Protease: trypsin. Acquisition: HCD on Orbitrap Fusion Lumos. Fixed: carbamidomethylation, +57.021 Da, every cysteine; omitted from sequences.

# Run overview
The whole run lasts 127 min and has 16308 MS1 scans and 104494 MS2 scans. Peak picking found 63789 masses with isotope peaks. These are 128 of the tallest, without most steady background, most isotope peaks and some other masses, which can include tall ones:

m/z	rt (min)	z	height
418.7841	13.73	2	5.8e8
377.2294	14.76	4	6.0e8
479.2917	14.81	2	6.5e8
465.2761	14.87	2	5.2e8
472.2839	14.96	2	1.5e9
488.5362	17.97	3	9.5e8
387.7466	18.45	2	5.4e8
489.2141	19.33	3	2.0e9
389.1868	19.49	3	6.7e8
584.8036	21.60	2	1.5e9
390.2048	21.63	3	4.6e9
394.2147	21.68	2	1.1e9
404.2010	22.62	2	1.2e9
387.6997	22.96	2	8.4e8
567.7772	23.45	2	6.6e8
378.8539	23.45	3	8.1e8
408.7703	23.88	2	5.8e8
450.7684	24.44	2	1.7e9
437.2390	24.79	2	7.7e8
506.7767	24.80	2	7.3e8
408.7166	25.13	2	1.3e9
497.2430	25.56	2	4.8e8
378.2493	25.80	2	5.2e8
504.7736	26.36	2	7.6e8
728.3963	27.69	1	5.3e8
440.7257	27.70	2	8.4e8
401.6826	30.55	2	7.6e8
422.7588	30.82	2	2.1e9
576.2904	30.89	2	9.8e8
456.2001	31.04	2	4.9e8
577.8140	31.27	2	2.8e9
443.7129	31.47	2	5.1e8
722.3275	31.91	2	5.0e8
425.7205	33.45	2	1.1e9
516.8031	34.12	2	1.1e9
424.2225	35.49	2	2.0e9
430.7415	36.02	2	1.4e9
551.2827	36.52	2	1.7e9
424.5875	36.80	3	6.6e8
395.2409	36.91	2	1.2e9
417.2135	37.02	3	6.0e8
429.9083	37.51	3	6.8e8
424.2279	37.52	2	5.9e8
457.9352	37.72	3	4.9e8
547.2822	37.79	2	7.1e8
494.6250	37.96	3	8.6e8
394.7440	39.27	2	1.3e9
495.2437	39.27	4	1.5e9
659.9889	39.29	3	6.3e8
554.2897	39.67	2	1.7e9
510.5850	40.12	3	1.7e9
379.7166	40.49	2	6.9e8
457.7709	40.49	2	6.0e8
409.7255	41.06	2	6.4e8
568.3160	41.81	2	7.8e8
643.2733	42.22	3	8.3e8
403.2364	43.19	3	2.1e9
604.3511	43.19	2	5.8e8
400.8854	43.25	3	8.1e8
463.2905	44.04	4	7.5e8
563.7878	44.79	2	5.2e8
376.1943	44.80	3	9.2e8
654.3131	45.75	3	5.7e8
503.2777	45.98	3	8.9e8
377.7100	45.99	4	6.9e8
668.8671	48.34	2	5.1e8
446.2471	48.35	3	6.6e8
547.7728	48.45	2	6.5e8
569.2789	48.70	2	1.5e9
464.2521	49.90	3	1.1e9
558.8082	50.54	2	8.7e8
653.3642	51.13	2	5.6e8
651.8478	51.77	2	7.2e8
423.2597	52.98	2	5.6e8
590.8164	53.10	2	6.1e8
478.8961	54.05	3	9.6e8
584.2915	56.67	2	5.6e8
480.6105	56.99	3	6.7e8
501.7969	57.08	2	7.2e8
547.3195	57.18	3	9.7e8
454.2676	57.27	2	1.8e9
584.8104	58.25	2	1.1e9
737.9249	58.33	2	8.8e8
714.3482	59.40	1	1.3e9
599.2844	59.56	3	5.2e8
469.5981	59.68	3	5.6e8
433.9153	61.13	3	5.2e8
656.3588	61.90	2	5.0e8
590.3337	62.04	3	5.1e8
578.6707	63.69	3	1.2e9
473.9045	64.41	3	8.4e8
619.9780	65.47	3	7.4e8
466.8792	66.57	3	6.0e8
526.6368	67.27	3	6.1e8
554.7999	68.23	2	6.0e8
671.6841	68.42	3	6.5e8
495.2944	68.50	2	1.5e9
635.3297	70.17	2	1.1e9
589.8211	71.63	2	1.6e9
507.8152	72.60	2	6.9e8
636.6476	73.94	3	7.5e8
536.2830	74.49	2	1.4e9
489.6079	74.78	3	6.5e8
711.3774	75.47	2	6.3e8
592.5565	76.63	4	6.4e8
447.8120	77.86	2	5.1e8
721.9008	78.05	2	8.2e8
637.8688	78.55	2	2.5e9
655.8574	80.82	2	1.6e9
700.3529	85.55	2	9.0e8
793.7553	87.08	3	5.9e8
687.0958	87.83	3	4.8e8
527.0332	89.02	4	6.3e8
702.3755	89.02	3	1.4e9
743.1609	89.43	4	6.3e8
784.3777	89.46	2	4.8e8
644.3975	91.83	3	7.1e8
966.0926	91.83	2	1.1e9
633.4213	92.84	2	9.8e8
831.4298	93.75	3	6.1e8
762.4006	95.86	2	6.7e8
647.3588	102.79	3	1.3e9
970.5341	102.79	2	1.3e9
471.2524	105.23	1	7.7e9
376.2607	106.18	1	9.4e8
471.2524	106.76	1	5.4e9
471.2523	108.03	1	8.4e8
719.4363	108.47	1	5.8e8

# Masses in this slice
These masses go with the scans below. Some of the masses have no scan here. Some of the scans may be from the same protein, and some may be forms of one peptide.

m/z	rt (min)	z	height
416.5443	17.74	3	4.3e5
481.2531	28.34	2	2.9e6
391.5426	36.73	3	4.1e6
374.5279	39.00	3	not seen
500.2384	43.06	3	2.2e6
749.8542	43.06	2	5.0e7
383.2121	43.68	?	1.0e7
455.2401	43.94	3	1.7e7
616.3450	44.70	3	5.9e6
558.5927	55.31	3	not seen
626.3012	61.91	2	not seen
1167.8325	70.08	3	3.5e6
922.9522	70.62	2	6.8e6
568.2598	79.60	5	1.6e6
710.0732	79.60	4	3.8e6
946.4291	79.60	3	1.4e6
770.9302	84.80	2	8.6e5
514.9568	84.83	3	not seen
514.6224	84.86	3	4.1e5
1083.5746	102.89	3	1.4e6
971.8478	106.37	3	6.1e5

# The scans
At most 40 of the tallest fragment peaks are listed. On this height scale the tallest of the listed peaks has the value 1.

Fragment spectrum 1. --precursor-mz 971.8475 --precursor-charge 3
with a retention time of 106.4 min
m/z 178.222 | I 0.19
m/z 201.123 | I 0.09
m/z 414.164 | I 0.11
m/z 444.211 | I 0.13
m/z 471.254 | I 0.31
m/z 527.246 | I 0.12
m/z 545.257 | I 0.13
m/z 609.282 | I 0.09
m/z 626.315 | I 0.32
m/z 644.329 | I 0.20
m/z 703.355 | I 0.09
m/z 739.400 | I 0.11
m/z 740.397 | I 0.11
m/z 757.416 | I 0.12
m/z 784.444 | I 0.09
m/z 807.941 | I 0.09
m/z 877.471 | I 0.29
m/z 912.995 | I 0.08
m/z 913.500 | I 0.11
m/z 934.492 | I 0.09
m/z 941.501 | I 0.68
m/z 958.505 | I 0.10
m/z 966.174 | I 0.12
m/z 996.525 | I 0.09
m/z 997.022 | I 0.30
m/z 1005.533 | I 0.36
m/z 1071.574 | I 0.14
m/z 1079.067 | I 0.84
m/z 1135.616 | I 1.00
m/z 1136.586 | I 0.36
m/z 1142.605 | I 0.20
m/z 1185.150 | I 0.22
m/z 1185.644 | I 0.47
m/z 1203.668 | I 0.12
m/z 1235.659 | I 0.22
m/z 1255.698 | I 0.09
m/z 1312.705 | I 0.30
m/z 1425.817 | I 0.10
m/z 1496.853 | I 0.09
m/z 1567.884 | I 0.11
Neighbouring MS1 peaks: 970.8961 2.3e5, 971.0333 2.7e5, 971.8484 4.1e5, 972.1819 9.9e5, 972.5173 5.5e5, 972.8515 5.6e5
Best candidate: LSDQTVLFQGAGEAALGIAHLIVMAMEK [99%]
Assigned peaks:
609.282 → y(5)+
934.492 → y(8)+
1071.574 → y(9)+
1142.605 → y(10)+
1255.698 → y(11)+
1312.705 → y(12)+
1425.817 → y(13)+
1496.853 → y(14)+
1567.884 → y(15)+
784.444 → y(15)++
877.471 → y(17)++
912.995 → y(18)++
941.501 → y(19)++
1005.533 → y(20)++
1079.067 → y(21)++
1135.616 → y(22)++
1185.150 → y(23)++
1235.659 → y(24)++
201.123 → b(2)+
444.211 → b(4)+
545.257 → b(5)+
644.329 → b(6)+
757.416 → b(7)+
996.525 → y(20)-H2O++
997.022 → y(20)-NH3++
527.246 → b(5)-H2O+
626.315 → b(6)-H2O+
739.400 → b(7)-H2O+
740.397 → b(7)-NH3+
966.174 → prec-NH3+++
913.500 → y(18)++ isotope
1185.644 → y(23)++ isotope

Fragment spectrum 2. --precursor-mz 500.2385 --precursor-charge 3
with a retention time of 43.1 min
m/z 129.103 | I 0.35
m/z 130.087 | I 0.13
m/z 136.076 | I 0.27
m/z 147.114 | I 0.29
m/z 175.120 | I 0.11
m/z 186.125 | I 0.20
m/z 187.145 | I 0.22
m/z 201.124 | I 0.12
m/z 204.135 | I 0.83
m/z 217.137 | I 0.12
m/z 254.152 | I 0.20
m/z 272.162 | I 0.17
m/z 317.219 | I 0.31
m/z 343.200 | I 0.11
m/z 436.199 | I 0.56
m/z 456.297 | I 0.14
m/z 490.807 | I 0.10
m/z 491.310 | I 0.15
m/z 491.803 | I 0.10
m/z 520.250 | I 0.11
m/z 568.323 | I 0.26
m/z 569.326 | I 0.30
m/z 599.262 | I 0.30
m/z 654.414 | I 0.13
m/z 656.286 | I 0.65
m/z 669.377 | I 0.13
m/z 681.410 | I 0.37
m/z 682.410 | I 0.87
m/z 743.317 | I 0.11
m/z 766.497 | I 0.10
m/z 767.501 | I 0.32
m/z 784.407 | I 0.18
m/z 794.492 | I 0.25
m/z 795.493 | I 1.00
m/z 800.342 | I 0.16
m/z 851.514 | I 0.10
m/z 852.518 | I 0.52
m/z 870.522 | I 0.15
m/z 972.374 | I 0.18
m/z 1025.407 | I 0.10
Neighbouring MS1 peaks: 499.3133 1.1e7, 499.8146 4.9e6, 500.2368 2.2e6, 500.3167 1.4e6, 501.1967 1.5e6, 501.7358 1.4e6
Best candidate: LSALAAGDGSGYTCR [99%]
Assigned peaks:
175.120 → y(1)+
436.199 → y(3)+
599.262 → y(4)+
656.286 → y(5)+
743.317 → y(6)+
800.342 → y(7)+
201.124 → b(2)+
272.162 → b(3)+
1025.407 → y(10)-H2O+
254.152 → b(3)-H2O+
343.200 → internal SALA
136.076 → imm(Y)

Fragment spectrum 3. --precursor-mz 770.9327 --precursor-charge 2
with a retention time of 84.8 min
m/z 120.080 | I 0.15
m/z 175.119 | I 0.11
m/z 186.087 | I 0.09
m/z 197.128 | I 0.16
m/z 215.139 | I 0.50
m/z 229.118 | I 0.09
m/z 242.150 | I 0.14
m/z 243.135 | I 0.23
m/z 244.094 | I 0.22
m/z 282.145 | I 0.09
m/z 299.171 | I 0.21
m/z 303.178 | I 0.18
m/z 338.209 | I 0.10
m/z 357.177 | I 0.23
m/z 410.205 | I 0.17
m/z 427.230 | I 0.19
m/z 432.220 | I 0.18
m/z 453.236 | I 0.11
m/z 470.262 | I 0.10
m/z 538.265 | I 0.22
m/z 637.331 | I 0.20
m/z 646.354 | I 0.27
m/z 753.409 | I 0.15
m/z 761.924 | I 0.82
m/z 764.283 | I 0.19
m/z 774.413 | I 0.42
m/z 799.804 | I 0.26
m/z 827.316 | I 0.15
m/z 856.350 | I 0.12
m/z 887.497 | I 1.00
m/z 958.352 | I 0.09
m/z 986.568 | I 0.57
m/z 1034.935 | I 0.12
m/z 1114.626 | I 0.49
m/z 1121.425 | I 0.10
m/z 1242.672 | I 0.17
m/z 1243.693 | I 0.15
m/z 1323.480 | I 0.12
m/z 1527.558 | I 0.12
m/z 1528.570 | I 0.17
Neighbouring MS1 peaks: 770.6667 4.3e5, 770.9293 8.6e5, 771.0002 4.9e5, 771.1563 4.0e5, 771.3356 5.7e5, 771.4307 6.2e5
Best candidate: QGLQQVLQTLEQR [90%]
Assigned peaks:
175.119 → y(1)+
303.178 → y(2)+
432.220 → y(3)+
646.354 → y(5)+
774.413 → y(6)+
887.497 → y(7)+
986.568 → y(8)+
1114.626 → y(9)+
1242.672 → y(10)+
186.087 → b(2)+
299.171 → b(3)+
427.230 → b(4)+
282.145 → b(3)-NH3+
410.205 → b(4)-NH3+
538.265 → b(5)-NH3+
637.331 → b(6)-NH3+
761.924 → prec-H2O++
197.128 → internal TL-H2O
215.139 → internal TL
242.150 → internal LQ
243.135 → internal LE

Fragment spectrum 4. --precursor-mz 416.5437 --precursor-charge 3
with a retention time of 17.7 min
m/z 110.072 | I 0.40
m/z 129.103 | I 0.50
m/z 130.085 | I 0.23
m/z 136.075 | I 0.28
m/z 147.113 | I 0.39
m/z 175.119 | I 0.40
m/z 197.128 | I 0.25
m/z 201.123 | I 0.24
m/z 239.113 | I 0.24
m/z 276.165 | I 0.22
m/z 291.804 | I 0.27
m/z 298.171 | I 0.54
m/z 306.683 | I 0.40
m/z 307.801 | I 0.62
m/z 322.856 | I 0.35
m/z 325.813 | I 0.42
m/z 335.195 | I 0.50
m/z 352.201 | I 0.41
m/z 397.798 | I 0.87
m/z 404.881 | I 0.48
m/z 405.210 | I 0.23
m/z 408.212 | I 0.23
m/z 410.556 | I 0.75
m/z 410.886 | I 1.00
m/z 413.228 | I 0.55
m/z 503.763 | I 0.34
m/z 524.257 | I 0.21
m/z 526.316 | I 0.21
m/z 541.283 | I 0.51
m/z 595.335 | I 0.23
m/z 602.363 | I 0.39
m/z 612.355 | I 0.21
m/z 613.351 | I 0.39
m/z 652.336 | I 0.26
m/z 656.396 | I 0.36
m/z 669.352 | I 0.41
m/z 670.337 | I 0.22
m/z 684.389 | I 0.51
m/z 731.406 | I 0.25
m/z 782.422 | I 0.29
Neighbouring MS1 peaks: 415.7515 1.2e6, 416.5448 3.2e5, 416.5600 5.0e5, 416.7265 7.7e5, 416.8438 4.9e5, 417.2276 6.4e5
Best candidate: HTIPEEQTHR [99%]
Assigned peaks:
175.119 → y(1)+
413.228 → y(3)+
541.283 → y(4)+
670.337 → y(5)+
239.113 → b(2)+
352.201 → b(3)+
524.257 → y(4)-NH3+
110.072 → imm(H)

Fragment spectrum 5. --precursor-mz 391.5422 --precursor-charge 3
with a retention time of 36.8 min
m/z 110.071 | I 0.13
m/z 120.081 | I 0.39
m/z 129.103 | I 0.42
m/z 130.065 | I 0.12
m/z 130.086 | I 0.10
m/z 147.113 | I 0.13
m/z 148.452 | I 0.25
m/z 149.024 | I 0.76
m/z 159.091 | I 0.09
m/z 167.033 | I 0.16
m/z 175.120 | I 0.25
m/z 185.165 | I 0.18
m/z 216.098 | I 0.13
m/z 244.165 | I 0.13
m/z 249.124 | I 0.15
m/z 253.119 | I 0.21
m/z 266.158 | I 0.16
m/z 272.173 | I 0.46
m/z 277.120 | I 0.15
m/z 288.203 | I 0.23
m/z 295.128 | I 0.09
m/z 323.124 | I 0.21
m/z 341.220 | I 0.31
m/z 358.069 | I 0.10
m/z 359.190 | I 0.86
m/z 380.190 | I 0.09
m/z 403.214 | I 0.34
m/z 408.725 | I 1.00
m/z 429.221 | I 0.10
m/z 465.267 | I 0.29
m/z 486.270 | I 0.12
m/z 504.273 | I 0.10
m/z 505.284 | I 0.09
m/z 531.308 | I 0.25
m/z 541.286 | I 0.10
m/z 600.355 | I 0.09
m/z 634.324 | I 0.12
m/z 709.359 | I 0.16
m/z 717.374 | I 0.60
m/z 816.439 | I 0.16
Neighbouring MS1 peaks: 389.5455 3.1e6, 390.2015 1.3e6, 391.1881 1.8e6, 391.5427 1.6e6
Best candidate: NELVGEKMPR [99%]
Assigned peaks:
175.120 → y(1)+
272.173 → y(2)+
403.214 → y(3)+
531.308 → y(4)+
266.158 → y(4)++
717.374 → y(6)+
359.190 → y(6)++
816.439 → y(7)+
408.725 → y(7)++
465.267 → y(8)++
216.098 → a(2)+

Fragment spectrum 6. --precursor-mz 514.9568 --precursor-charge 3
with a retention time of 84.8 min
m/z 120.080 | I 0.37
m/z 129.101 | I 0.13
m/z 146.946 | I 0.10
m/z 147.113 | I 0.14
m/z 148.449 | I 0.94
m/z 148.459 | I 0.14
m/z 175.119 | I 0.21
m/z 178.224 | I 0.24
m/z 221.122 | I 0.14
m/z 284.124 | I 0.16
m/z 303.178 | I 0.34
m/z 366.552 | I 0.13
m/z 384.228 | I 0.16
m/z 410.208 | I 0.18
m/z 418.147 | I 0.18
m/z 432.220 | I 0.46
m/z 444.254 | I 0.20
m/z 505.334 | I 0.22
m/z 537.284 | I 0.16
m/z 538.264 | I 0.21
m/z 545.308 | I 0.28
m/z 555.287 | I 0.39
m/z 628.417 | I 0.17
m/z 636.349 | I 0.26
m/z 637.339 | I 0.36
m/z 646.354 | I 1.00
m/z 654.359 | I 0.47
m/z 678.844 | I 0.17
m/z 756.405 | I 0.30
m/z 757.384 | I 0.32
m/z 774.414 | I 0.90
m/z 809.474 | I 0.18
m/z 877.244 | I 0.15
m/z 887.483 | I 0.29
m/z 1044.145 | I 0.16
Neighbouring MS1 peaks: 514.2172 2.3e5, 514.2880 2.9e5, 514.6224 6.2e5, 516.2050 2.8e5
Best candidate: QGLQQVLQTLEQR at M+2 [99%]
Assigned peaks:
175.119 → y(1)+
303.178 → y(2)+
432.220 → y(3)+
545.308 → y(4)+
646.354 → y(5)+
774.414 → y(6)+
444.254 → y(7)++
555.287 → b(5)+
654.359 → b(6)+
756.405 → y(6)-H2O+
757.384 → y(6)-NH3+
410.208 → b(4)-NH3+
537.284 → b(5)-H2O+
538.264 → b(5)-NH3+
636.349 → b(6)-H2O+
637.339 → b(6)-NH3+

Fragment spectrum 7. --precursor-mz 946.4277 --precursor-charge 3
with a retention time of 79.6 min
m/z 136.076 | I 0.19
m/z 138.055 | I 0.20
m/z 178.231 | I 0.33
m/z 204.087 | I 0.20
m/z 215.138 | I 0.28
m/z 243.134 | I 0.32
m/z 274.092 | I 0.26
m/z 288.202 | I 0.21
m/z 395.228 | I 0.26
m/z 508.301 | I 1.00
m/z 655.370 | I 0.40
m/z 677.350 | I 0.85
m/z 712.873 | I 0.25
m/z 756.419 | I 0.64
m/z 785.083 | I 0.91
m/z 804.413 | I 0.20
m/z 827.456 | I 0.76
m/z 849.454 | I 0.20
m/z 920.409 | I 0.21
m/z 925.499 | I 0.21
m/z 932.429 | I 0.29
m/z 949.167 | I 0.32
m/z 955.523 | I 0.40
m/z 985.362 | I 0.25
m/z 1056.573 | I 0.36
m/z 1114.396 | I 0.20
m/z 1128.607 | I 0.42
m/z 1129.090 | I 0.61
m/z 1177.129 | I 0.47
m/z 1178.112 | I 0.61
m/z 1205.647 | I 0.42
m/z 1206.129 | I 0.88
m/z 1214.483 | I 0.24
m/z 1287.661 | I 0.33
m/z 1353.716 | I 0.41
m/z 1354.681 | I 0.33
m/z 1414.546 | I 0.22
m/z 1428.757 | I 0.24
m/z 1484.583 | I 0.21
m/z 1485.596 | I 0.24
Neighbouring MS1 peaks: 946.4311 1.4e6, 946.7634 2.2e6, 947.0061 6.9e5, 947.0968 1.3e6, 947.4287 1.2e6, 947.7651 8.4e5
Best candidate: LEGEDQFLEVAEAPEATQATFPVHR + an iron(III) ion in place of three protons (+52.911 Da) (site open) [40%]
Assigned peaks:
508.301 → y(4)+
655.370 → y(5)+
756.419 → y(6)+
827.456 → y(7)+
955.523 → y(8)+
1056.573 → y(9)+
1353.716 → y(12)+
677.350 → y(12)++
712.873 → y(13)++
243.134 → b(2)+
932.429 → b(8)+
1114.396 → b(9)+
1484.583 → b(13)+
215.138 → a(2)+
1485.596 → b(13)+ isotope

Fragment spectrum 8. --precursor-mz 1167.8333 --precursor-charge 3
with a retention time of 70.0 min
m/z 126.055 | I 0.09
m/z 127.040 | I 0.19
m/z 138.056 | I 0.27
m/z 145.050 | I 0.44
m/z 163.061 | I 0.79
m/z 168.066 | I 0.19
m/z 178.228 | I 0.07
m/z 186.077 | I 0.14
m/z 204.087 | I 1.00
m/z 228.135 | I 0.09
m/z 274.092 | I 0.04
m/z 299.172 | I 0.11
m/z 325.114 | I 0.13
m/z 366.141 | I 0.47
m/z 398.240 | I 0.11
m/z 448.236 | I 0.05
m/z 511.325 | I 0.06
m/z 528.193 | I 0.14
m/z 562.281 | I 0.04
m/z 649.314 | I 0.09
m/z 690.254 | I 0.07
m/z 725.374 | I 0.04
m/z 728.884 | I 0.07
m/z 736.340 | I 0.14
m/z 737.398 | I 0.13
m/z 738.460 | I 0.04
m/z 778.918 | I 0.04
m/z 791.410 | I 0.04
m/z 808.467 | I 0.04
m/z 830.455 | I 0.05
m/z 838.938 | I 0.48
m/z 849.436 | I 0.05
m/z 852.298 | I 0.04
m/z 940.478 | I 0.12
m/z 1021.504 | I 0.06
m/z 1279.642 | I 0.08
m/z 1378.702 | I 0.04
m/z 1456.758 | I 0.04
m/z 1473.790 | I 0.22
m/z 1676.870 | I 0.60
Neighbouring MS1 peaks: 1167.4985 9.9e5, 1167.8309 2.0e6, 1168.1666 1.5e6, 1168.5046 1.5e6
Best candidate: NLAVLN[+2026.6870]LSSNCLR at M+1 [90%]
Assigned peaks:
448.236 → y(3)+
562.281 → y(4)+
649.314 → y(5)+
736.340 → y(6)+
849.436 → y(7)+
228.135 → b(2)+
299.172 → b(3)+
398.240 → b(4)+
511.325 → b(5)+
738.460 → b(7)+
808.467 → b(8)-NH3+
138.056 → HexNAc fragment
168.066 → HexNAc-2H2O
186.077 → HexNAc-H2O
204.087 → HexNAc
366.141 → HexHexNAc
528.193 → Hex2HexNAc
737.398 → Y0++
838.938 → Y1++
940.478 → Y2++
1021.504 → Y3++
1473.790 → Y0+
1676.870 → Y1+

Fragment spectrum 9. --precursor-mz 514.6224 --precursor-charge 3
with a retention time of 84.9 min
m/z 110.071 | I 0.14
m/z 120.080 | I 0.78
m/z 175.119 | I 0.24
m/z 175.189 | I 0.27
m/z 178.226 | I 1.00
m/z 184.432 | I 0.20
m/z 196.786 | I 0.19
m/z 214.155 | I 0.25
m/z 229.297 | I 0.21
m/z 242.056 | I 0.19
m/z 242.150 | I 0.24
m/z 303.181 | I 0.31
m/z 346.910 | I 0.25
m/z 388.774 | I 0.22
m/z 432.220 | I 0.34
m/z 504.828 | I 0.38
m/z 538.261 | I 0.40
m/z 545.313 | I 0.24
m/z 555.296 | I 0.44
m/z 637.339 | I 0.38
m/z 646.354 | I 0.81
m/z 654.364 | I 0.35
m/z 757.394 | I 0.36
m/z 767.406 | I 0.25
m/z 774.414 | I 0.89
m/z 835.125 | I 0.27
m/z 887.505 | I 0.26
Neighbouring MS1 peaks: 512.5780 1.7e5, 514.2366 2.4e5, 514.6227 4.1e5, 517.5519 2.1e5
Best candidate: QGLQQVLQTLEQR at M+1 [99%]
Assigned peaks:
175.119 → y(1)+
303.181 → y(2)+
432.220 → y(3)+
545.313 → y(4)+
646.354 → y(5)+
774.414 → y(6)+
887.505 → y(7)+
555.296 → b(5)+
654.364 → b(6)+
757.394 → y(6)-NH3+
538.261 → b(5)-NH3+
637.339 → b(6)-NH3+
214.155 → internal LQ-CO
242.150 → internal LQ

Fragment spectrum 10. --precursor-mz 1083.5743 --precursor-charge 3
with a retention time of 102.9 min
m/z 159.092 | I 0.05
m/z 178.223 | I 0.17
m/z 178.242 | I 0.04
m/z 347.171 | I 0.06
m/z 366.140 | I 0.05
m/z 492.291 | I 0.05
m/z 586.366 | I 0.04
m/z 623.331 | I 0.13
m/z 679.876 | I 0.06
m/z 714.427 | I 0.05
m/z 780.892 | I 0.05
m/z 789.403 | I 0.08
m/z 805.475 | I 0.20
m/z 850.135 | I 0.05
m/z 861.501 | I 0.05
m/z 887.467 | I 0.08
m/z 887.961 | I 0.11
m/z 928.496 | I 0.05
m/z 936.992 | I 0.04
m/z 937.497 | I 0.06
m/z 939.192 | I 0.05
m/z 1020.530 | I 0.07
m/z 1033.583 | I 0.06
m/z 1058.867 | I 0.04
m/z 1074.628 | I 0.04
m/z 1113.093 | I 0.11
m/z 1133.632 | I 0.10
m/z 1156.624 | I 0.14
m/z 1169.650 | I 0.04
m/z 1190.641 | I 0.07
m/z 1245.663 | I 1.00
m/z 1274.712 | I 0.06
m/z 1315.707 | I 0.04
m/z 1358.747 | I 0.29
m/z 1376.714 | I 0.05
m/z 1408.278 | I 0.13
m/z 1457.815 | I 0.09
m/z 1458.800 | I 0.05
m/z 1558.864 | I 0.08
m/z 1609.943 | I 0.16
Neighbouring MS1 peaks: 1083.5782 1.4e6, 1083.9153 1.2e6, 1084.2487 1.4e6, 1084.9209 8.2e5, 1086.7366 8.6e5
Best candidate: GLAHLWDLNLGWNSLTVLPDTAFQGLAGLR [90%]
Assigned peaks:
586.366 → y(6)+
714.427 → y(7)+
861.501 → y(8)+
1033.583 → y(10)+
1245.663 → y(12)+
623.331 → y(12)++
1358.747 → y(13)+
679.876 → y(13)++
1457.815 → y(14)+
1558.864 → y(15)+
492.291 → b(5)+
1020.530 → b(9)+
1190.641 → b(11)+
1376.714 → b(12)+
789.403 → b(14)++
928.496 → y(18)-NH3++
780.892 → b(14)-NH3++
887.467 → b(16)-H2O++
887.961 → b(16)-NH3++
936.992 → b(17)-H2O++
347.171 → internal AFQ
159.092 → imm(W)
937.497 → b(17)-H2O++ isotope

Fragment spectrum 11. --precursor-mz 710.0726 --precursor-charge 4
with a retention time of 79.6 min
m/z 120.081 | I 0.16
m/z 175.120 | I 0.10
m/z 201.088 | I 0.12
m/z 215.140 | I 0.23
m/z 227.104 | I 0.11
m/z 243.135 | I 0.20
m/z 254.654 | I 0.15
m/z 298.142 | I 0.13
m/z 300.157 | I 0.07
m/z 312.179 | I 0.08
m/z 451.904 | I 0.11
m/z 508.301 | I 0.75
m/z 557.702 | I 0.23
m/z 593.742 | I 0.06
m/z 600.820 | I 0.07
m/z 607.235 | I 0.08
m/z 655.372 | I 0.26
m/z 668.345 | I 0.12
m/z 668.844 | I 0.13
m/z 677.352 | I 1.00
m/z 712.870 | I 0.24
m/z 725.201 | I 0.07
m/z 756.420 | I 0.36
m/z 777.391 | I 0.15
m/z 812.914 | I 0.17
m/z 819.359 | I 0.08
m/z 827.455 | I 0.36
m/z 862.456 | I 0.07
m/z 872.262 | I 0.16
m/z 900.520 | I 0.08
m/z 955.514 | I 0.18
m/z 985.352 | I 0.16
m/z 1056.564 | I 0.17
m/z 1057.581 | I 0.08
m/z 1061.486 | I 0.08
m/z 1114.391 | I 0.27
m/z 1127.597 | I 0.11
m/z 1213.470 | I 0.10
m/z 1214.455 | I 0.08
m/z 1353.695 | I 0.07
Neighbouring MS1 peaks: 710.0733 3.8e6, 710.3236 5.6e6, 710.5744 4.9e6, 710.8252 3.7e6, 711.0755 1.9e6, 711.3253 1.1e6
Best candidate: LEGEDQFLEVAEAPEATQATFPVHR with an iron(III) ion in place of three protons (+52.911 Da) (unlocalised) [90%]
Assigned peaks:
175.120 → y(1)+
312.179 → y(2)+
508.301 → y(4)+
254.654 → y(4)++
655.372 → y(5)+
756.420 → y(6)+
827.455 → y(7)+
955.514 → y(8)+
1056.564 → y(9)+
1127.597 → y(10)+
1353.695 → y(12)+
677.352 → y(12)++
451.904 → y(12)+++
712.870 → y(13)++
777.391 → y(14)++
812.914 → y(15)++
243.135 → b(2)+
300.157 → b(3)+
725.201 → b(6)+
872.262 → b(7)+
985.352 → b(8)+
1114.391 → b(9)+
1213.470 → b(10)+
668.345 → y(12)-H2O++
668.844 → y(12)-NH3++
215.140 → a(2)+
201.088 → internal AE
227.104 → internal PE
298.142 → internal EAP
120.081 → imm(F)

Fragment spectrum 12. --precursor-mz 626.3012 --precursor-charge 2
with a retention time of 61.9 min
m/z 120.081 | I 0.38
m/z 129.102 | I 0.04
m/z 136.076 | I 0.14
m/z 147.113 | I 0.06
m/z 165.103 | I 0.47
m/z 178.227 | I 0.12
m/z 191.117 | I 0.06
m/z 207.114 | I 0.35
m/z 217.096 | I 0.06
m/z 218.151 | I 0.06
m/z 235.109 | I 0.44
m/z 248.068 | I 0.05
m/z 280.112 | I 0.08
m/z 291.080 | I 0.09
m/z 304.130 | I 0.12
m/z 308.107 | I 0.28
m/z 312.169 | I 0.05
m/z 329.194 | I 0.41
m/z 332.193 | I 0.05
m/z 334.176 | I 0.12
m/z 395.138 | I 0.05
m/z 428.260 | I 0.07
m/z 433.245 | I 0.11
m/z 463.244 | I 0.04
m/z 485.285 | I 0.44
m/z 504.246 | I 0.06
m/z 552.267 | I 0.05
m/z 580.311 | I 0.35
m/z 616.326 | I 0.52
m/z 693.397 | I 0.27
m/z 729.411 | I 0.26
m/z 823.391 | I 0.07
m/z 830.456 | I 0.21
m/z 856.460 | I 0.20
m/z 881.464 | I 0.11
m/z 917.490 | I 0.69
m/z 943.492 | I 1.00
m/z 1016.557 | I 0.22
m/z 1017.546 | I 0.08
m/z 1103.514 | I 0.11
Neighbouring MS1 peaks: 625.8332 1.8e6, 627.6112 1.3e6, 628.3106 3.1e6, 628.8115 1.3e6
Best candidate: FCSYIFTNAK at M+1 [99%]
Assigned peaks:
147.113 → y(1)+
218.151 → y(2)+
332.193 → y(3)+
433.245 → y(4)+
580.311 → y(5)+
693.397 → y(6)+
856.460 → y(7)+
943.492 → y(8)+
1103.514 → y(9)+
552.267 → y(9)++
308.107 → b(2)+
395.138 → b(3)+
129.102 → y(1)-H2O+
463.244 → y(8)-H2O++
280.112 → a(2)+
120.081 → imm(F)
136.076 → imm(Y)

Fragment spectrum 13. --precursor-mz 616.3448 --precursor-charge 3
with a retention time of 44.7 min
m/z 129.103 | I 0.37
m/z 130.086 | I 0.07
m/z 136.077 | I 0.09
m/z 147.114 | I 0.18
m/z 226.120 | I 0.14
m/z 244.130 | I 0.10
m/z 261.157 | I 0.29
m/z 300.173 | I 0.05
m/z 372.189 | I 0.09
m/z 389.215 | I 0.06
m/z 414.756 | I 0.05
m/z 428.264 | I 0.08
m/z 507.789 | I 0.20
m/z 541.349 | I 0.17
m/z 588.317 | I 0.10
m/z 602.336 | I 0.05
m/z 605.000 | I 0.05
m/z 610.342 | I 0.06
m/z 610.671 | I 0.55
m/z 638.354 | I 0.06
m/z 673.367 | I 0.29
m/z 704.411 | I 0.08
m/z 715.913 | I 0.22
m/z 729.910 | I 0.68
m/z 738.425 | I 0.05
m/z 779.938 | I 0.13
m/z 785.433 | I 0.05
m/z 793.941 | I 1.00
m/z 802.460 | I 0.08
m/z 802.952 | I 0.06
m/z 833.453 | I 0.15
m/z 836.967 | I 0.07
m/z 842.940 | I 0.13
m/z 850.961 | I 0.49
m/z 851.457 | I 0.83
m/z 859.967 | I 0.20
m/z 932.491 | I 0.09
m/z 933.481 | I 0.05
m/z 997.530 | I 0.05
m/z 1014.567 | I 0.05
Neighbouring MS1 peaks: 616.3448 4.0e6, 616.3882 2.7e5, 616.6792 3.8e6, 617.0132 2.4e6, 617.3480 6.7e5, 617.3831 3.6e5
Best candidate: RATVIYEGERVAIQNK [99%]
Assigned peaks:
147.114 → y(1)+
261.157 → y(2)+
389.215 → y(3)+
414.756 → y(7)++
1014.567 → y(9)+
507.789 → y(9)++
428.264 → b(4)+
541.349 → b(5)+
704.411 → b(6)+
833.453 → b(7)+
588.317 → b(10)++
673.367 → b(12)++
729.910 → b(13)++
793.941 → b(14)++
850.961 → b(15)++
129.103 → y(1)-H2O+
130.086 → y(1)-NH3+
244.130 → y(2)-NH3+
372.189 → y(3)-NH3+
836.967 → y(15)-H2O++
785.433 → b(14)-NH3++
610.342 → prec-H2O+++
610.671 → prec-NH3+++
136.077 → imm(Y)
851.457 → b(15)++ isotope

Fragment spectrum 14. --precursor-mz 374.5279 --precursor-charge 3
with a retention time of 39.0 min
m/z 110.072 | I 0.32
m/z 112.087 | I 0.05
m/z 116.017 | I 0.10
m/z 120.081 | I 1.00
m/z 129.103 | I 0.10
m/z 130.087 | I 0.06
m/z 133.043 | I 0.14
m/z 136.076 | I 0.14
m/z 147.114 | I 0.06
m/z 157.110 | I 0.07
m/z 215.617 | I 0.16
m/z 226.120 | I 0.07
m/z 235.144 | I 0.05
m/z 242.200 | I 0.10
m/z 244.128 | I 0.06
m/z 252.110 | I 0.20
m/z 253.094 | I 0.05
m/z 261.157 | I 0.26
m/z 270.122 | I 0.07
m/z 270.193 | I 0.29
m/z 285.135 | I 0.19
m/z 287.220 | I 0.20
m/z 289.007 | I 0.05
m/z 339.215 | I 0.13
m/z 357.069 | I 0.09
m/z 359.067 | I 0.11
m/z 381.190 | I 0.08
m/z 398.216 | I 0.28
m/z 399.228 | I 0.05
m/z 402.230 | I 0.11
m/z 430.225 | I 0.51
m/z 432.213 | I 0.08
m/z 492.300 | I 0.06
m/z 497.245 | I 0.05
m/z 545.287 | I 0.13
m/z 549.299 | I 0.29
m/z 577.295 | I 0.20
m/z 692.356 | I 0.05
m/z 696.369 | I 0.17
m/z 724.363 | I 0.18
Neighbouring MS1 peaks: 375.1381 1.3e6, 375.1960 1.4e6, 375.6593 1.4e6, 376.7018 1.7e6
Best candidate: RLCFFHNK [99%]
Assigned peaks:
147.114 → y(1)+
261.157 → y(2)+
398.216 → y(3)+
545.287 → y(4)+
692.356 → y(5)+
270.193 → b(2)+
430.225 → b(3)+
215.617 → b(3)++
577.295 → b(4)+
724.363 → b(5)+
129.103 → y(1)-H2O+
130.087 → y(1)-NH3+
244.128 → y(2)-NH3+
381.190 → y(3)-NH3+
242.200 → a(2)+
402.230 → a(3)+
549.299 → a(4)+
696.369 → a(5)+
252.110 → internal HN
285.135 → internal FH
110.072 → imm(H)
112.087 → imm(R-NH3)
120.081 → imm(F)
133.043 → imm(C(cam))

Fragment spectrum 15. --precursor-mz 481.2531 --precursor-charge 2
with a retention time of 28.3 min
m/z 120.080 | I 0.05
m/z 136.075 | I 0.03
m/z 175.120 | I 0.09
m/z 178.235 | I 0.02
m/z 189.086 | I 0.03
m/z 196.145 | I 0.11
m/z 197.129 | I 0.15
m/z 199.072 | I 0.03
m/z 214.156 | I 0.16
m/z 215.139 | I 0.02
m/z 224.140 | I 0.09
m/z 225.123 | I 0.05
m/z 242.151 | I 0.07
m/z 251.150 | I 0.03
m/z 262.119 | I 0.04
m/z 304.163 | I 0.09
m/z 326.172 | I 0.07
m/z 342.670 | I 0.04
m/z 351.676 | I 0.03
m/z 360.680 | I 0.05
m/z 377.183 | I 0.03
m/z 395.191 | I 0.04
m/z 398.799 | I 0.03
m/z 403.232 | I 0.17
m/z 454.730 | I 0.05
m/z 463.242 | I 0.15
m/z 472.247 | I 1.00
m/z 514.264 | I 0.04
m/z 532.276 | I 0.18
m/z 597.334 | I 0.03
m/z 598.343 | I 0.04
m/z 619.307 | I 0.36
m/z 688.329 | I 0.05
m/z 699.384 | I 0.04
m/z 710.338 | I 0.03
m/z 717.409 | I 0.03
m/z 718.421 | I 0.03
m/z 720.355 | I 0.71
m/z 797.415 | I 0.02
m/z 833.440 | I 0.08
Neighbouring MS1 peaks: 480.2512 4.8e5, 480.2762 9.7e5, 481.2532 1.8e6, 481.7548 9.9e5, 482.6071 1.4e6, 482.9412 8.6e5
Best candidate: QLTSEVER [99%]
Assigned peaks:
175.120 → y(1)+
304.163 → y(2)+
403.232 → y(3)+
532.276 → y(4)+
619.307 → y(5)+
720.355 → y(6)+
360.680 → y(6)++
833.440 → y(7)+
242.151 → b(2)+
514.264 → y(4)-H2O+
351.676 → y(6)-H2O++
224.140 → b(2)-H2O+
225.123 → b(2)-NH3+
326.172 → b(3)-NH3+
214.156 → a(2)+
472.247 → prec-H2O++
189.086 → internal TS
197.129 → internal LT-H2O
215.139 → internal LT

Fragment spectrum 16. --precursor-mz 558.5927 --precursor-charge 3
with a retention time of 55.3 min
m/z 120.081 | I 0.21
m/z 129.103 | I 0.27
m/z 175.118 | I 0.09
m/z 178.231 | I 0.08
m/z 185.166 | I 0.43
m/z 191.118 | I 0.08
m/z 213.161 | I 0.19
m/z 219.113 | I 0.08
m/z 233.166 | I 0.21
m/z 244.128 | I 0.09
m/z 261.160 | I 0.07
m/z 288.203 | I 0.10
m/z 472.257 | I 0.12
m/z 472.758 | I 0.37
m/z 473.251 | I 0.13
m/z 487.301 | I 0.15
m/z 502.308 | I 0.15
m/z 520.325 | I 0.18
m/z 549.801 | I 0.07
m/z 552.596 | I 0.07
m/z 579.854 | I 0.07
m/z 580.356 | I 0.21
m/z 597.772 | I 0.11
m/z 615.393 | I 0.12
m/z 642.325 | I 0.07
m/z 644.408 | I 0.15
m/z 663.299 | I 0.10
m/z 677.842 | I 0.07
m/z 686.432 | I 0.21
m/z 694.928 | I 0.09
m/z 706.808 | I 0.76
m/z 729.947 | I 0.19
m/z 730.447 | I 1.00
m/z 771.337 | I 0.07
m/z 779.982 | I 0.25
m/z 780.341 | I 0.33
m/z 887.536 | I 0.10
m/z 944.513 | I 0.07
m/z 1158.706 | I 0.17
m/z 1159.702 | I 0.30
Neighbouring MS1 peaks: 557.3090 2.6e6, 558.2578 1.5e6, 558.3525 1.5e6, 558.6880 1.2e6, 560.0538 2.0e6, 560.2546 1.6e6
Best candidate: IFSMGYRGPMNEDR at M+1 [90%]
Assigned peaks:
175.118 → y(1)+
597.772 → y(10)++
663.299 → y(11)++
706.808 → y(12)++
780.341 → y(13)++
261.160 → b(2)+
771.337 → y(13)-H2O++
233.166 → a(2)+
120.081 → imm(F)

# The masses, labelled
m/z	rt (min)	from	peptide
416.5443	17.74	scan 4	HTIPEEQTHR
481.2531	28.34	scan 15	QLTSEVER
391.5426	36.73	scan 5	NELVGEKMPR
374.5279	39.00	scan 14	RLCFFHNK
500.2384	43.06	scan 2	LSALAAGDGSGYTCR
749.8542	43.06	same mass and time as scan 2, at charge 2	LSALAAGDGSGYTCR
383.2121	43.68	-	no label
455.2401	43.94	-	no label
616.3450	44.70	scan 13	RATVIYEGERVAIQNK
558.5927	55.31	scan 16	IFSMGYRGPMNEDR at M+1
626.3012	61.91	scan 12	FCSYIFTNAK at M+1
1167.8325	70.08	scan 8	NLAVLN[+2026.6870]LSSNCLR at M+1
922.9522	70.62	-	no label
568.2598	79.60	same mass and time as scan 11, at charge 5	LEGEDQFLEVAEAPEATQATFPVHR and an iron(III) ion in place of three protons (+52.911 Da), position not fixed by the fragments
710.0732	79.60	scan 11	LEGEDQFLEVAEAPEATQATFPVHR, carrying an iron(III) ion in place of three protons (+52.911 Da) at an undetermined site
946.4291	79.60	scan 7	LEGEDQFLEVAEAPEATQATFPVHR with an iron(III) ion in place of three protons (+52.911 Da) (unlocalised) (only a guess)
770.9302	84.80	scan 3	QGLQQVLQTLEQR
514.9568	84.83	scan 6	QGLQQVLQTLEQR at M+2
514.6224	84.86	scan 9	QGLQQVLQTLEQR at M+1
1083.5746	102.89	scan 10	GLAHLWDLNLGWNSLTVLPDTAFQGLAGLR
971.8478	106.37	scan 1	LSDQTVLFQGAGEAALGIAHLIVMAMEK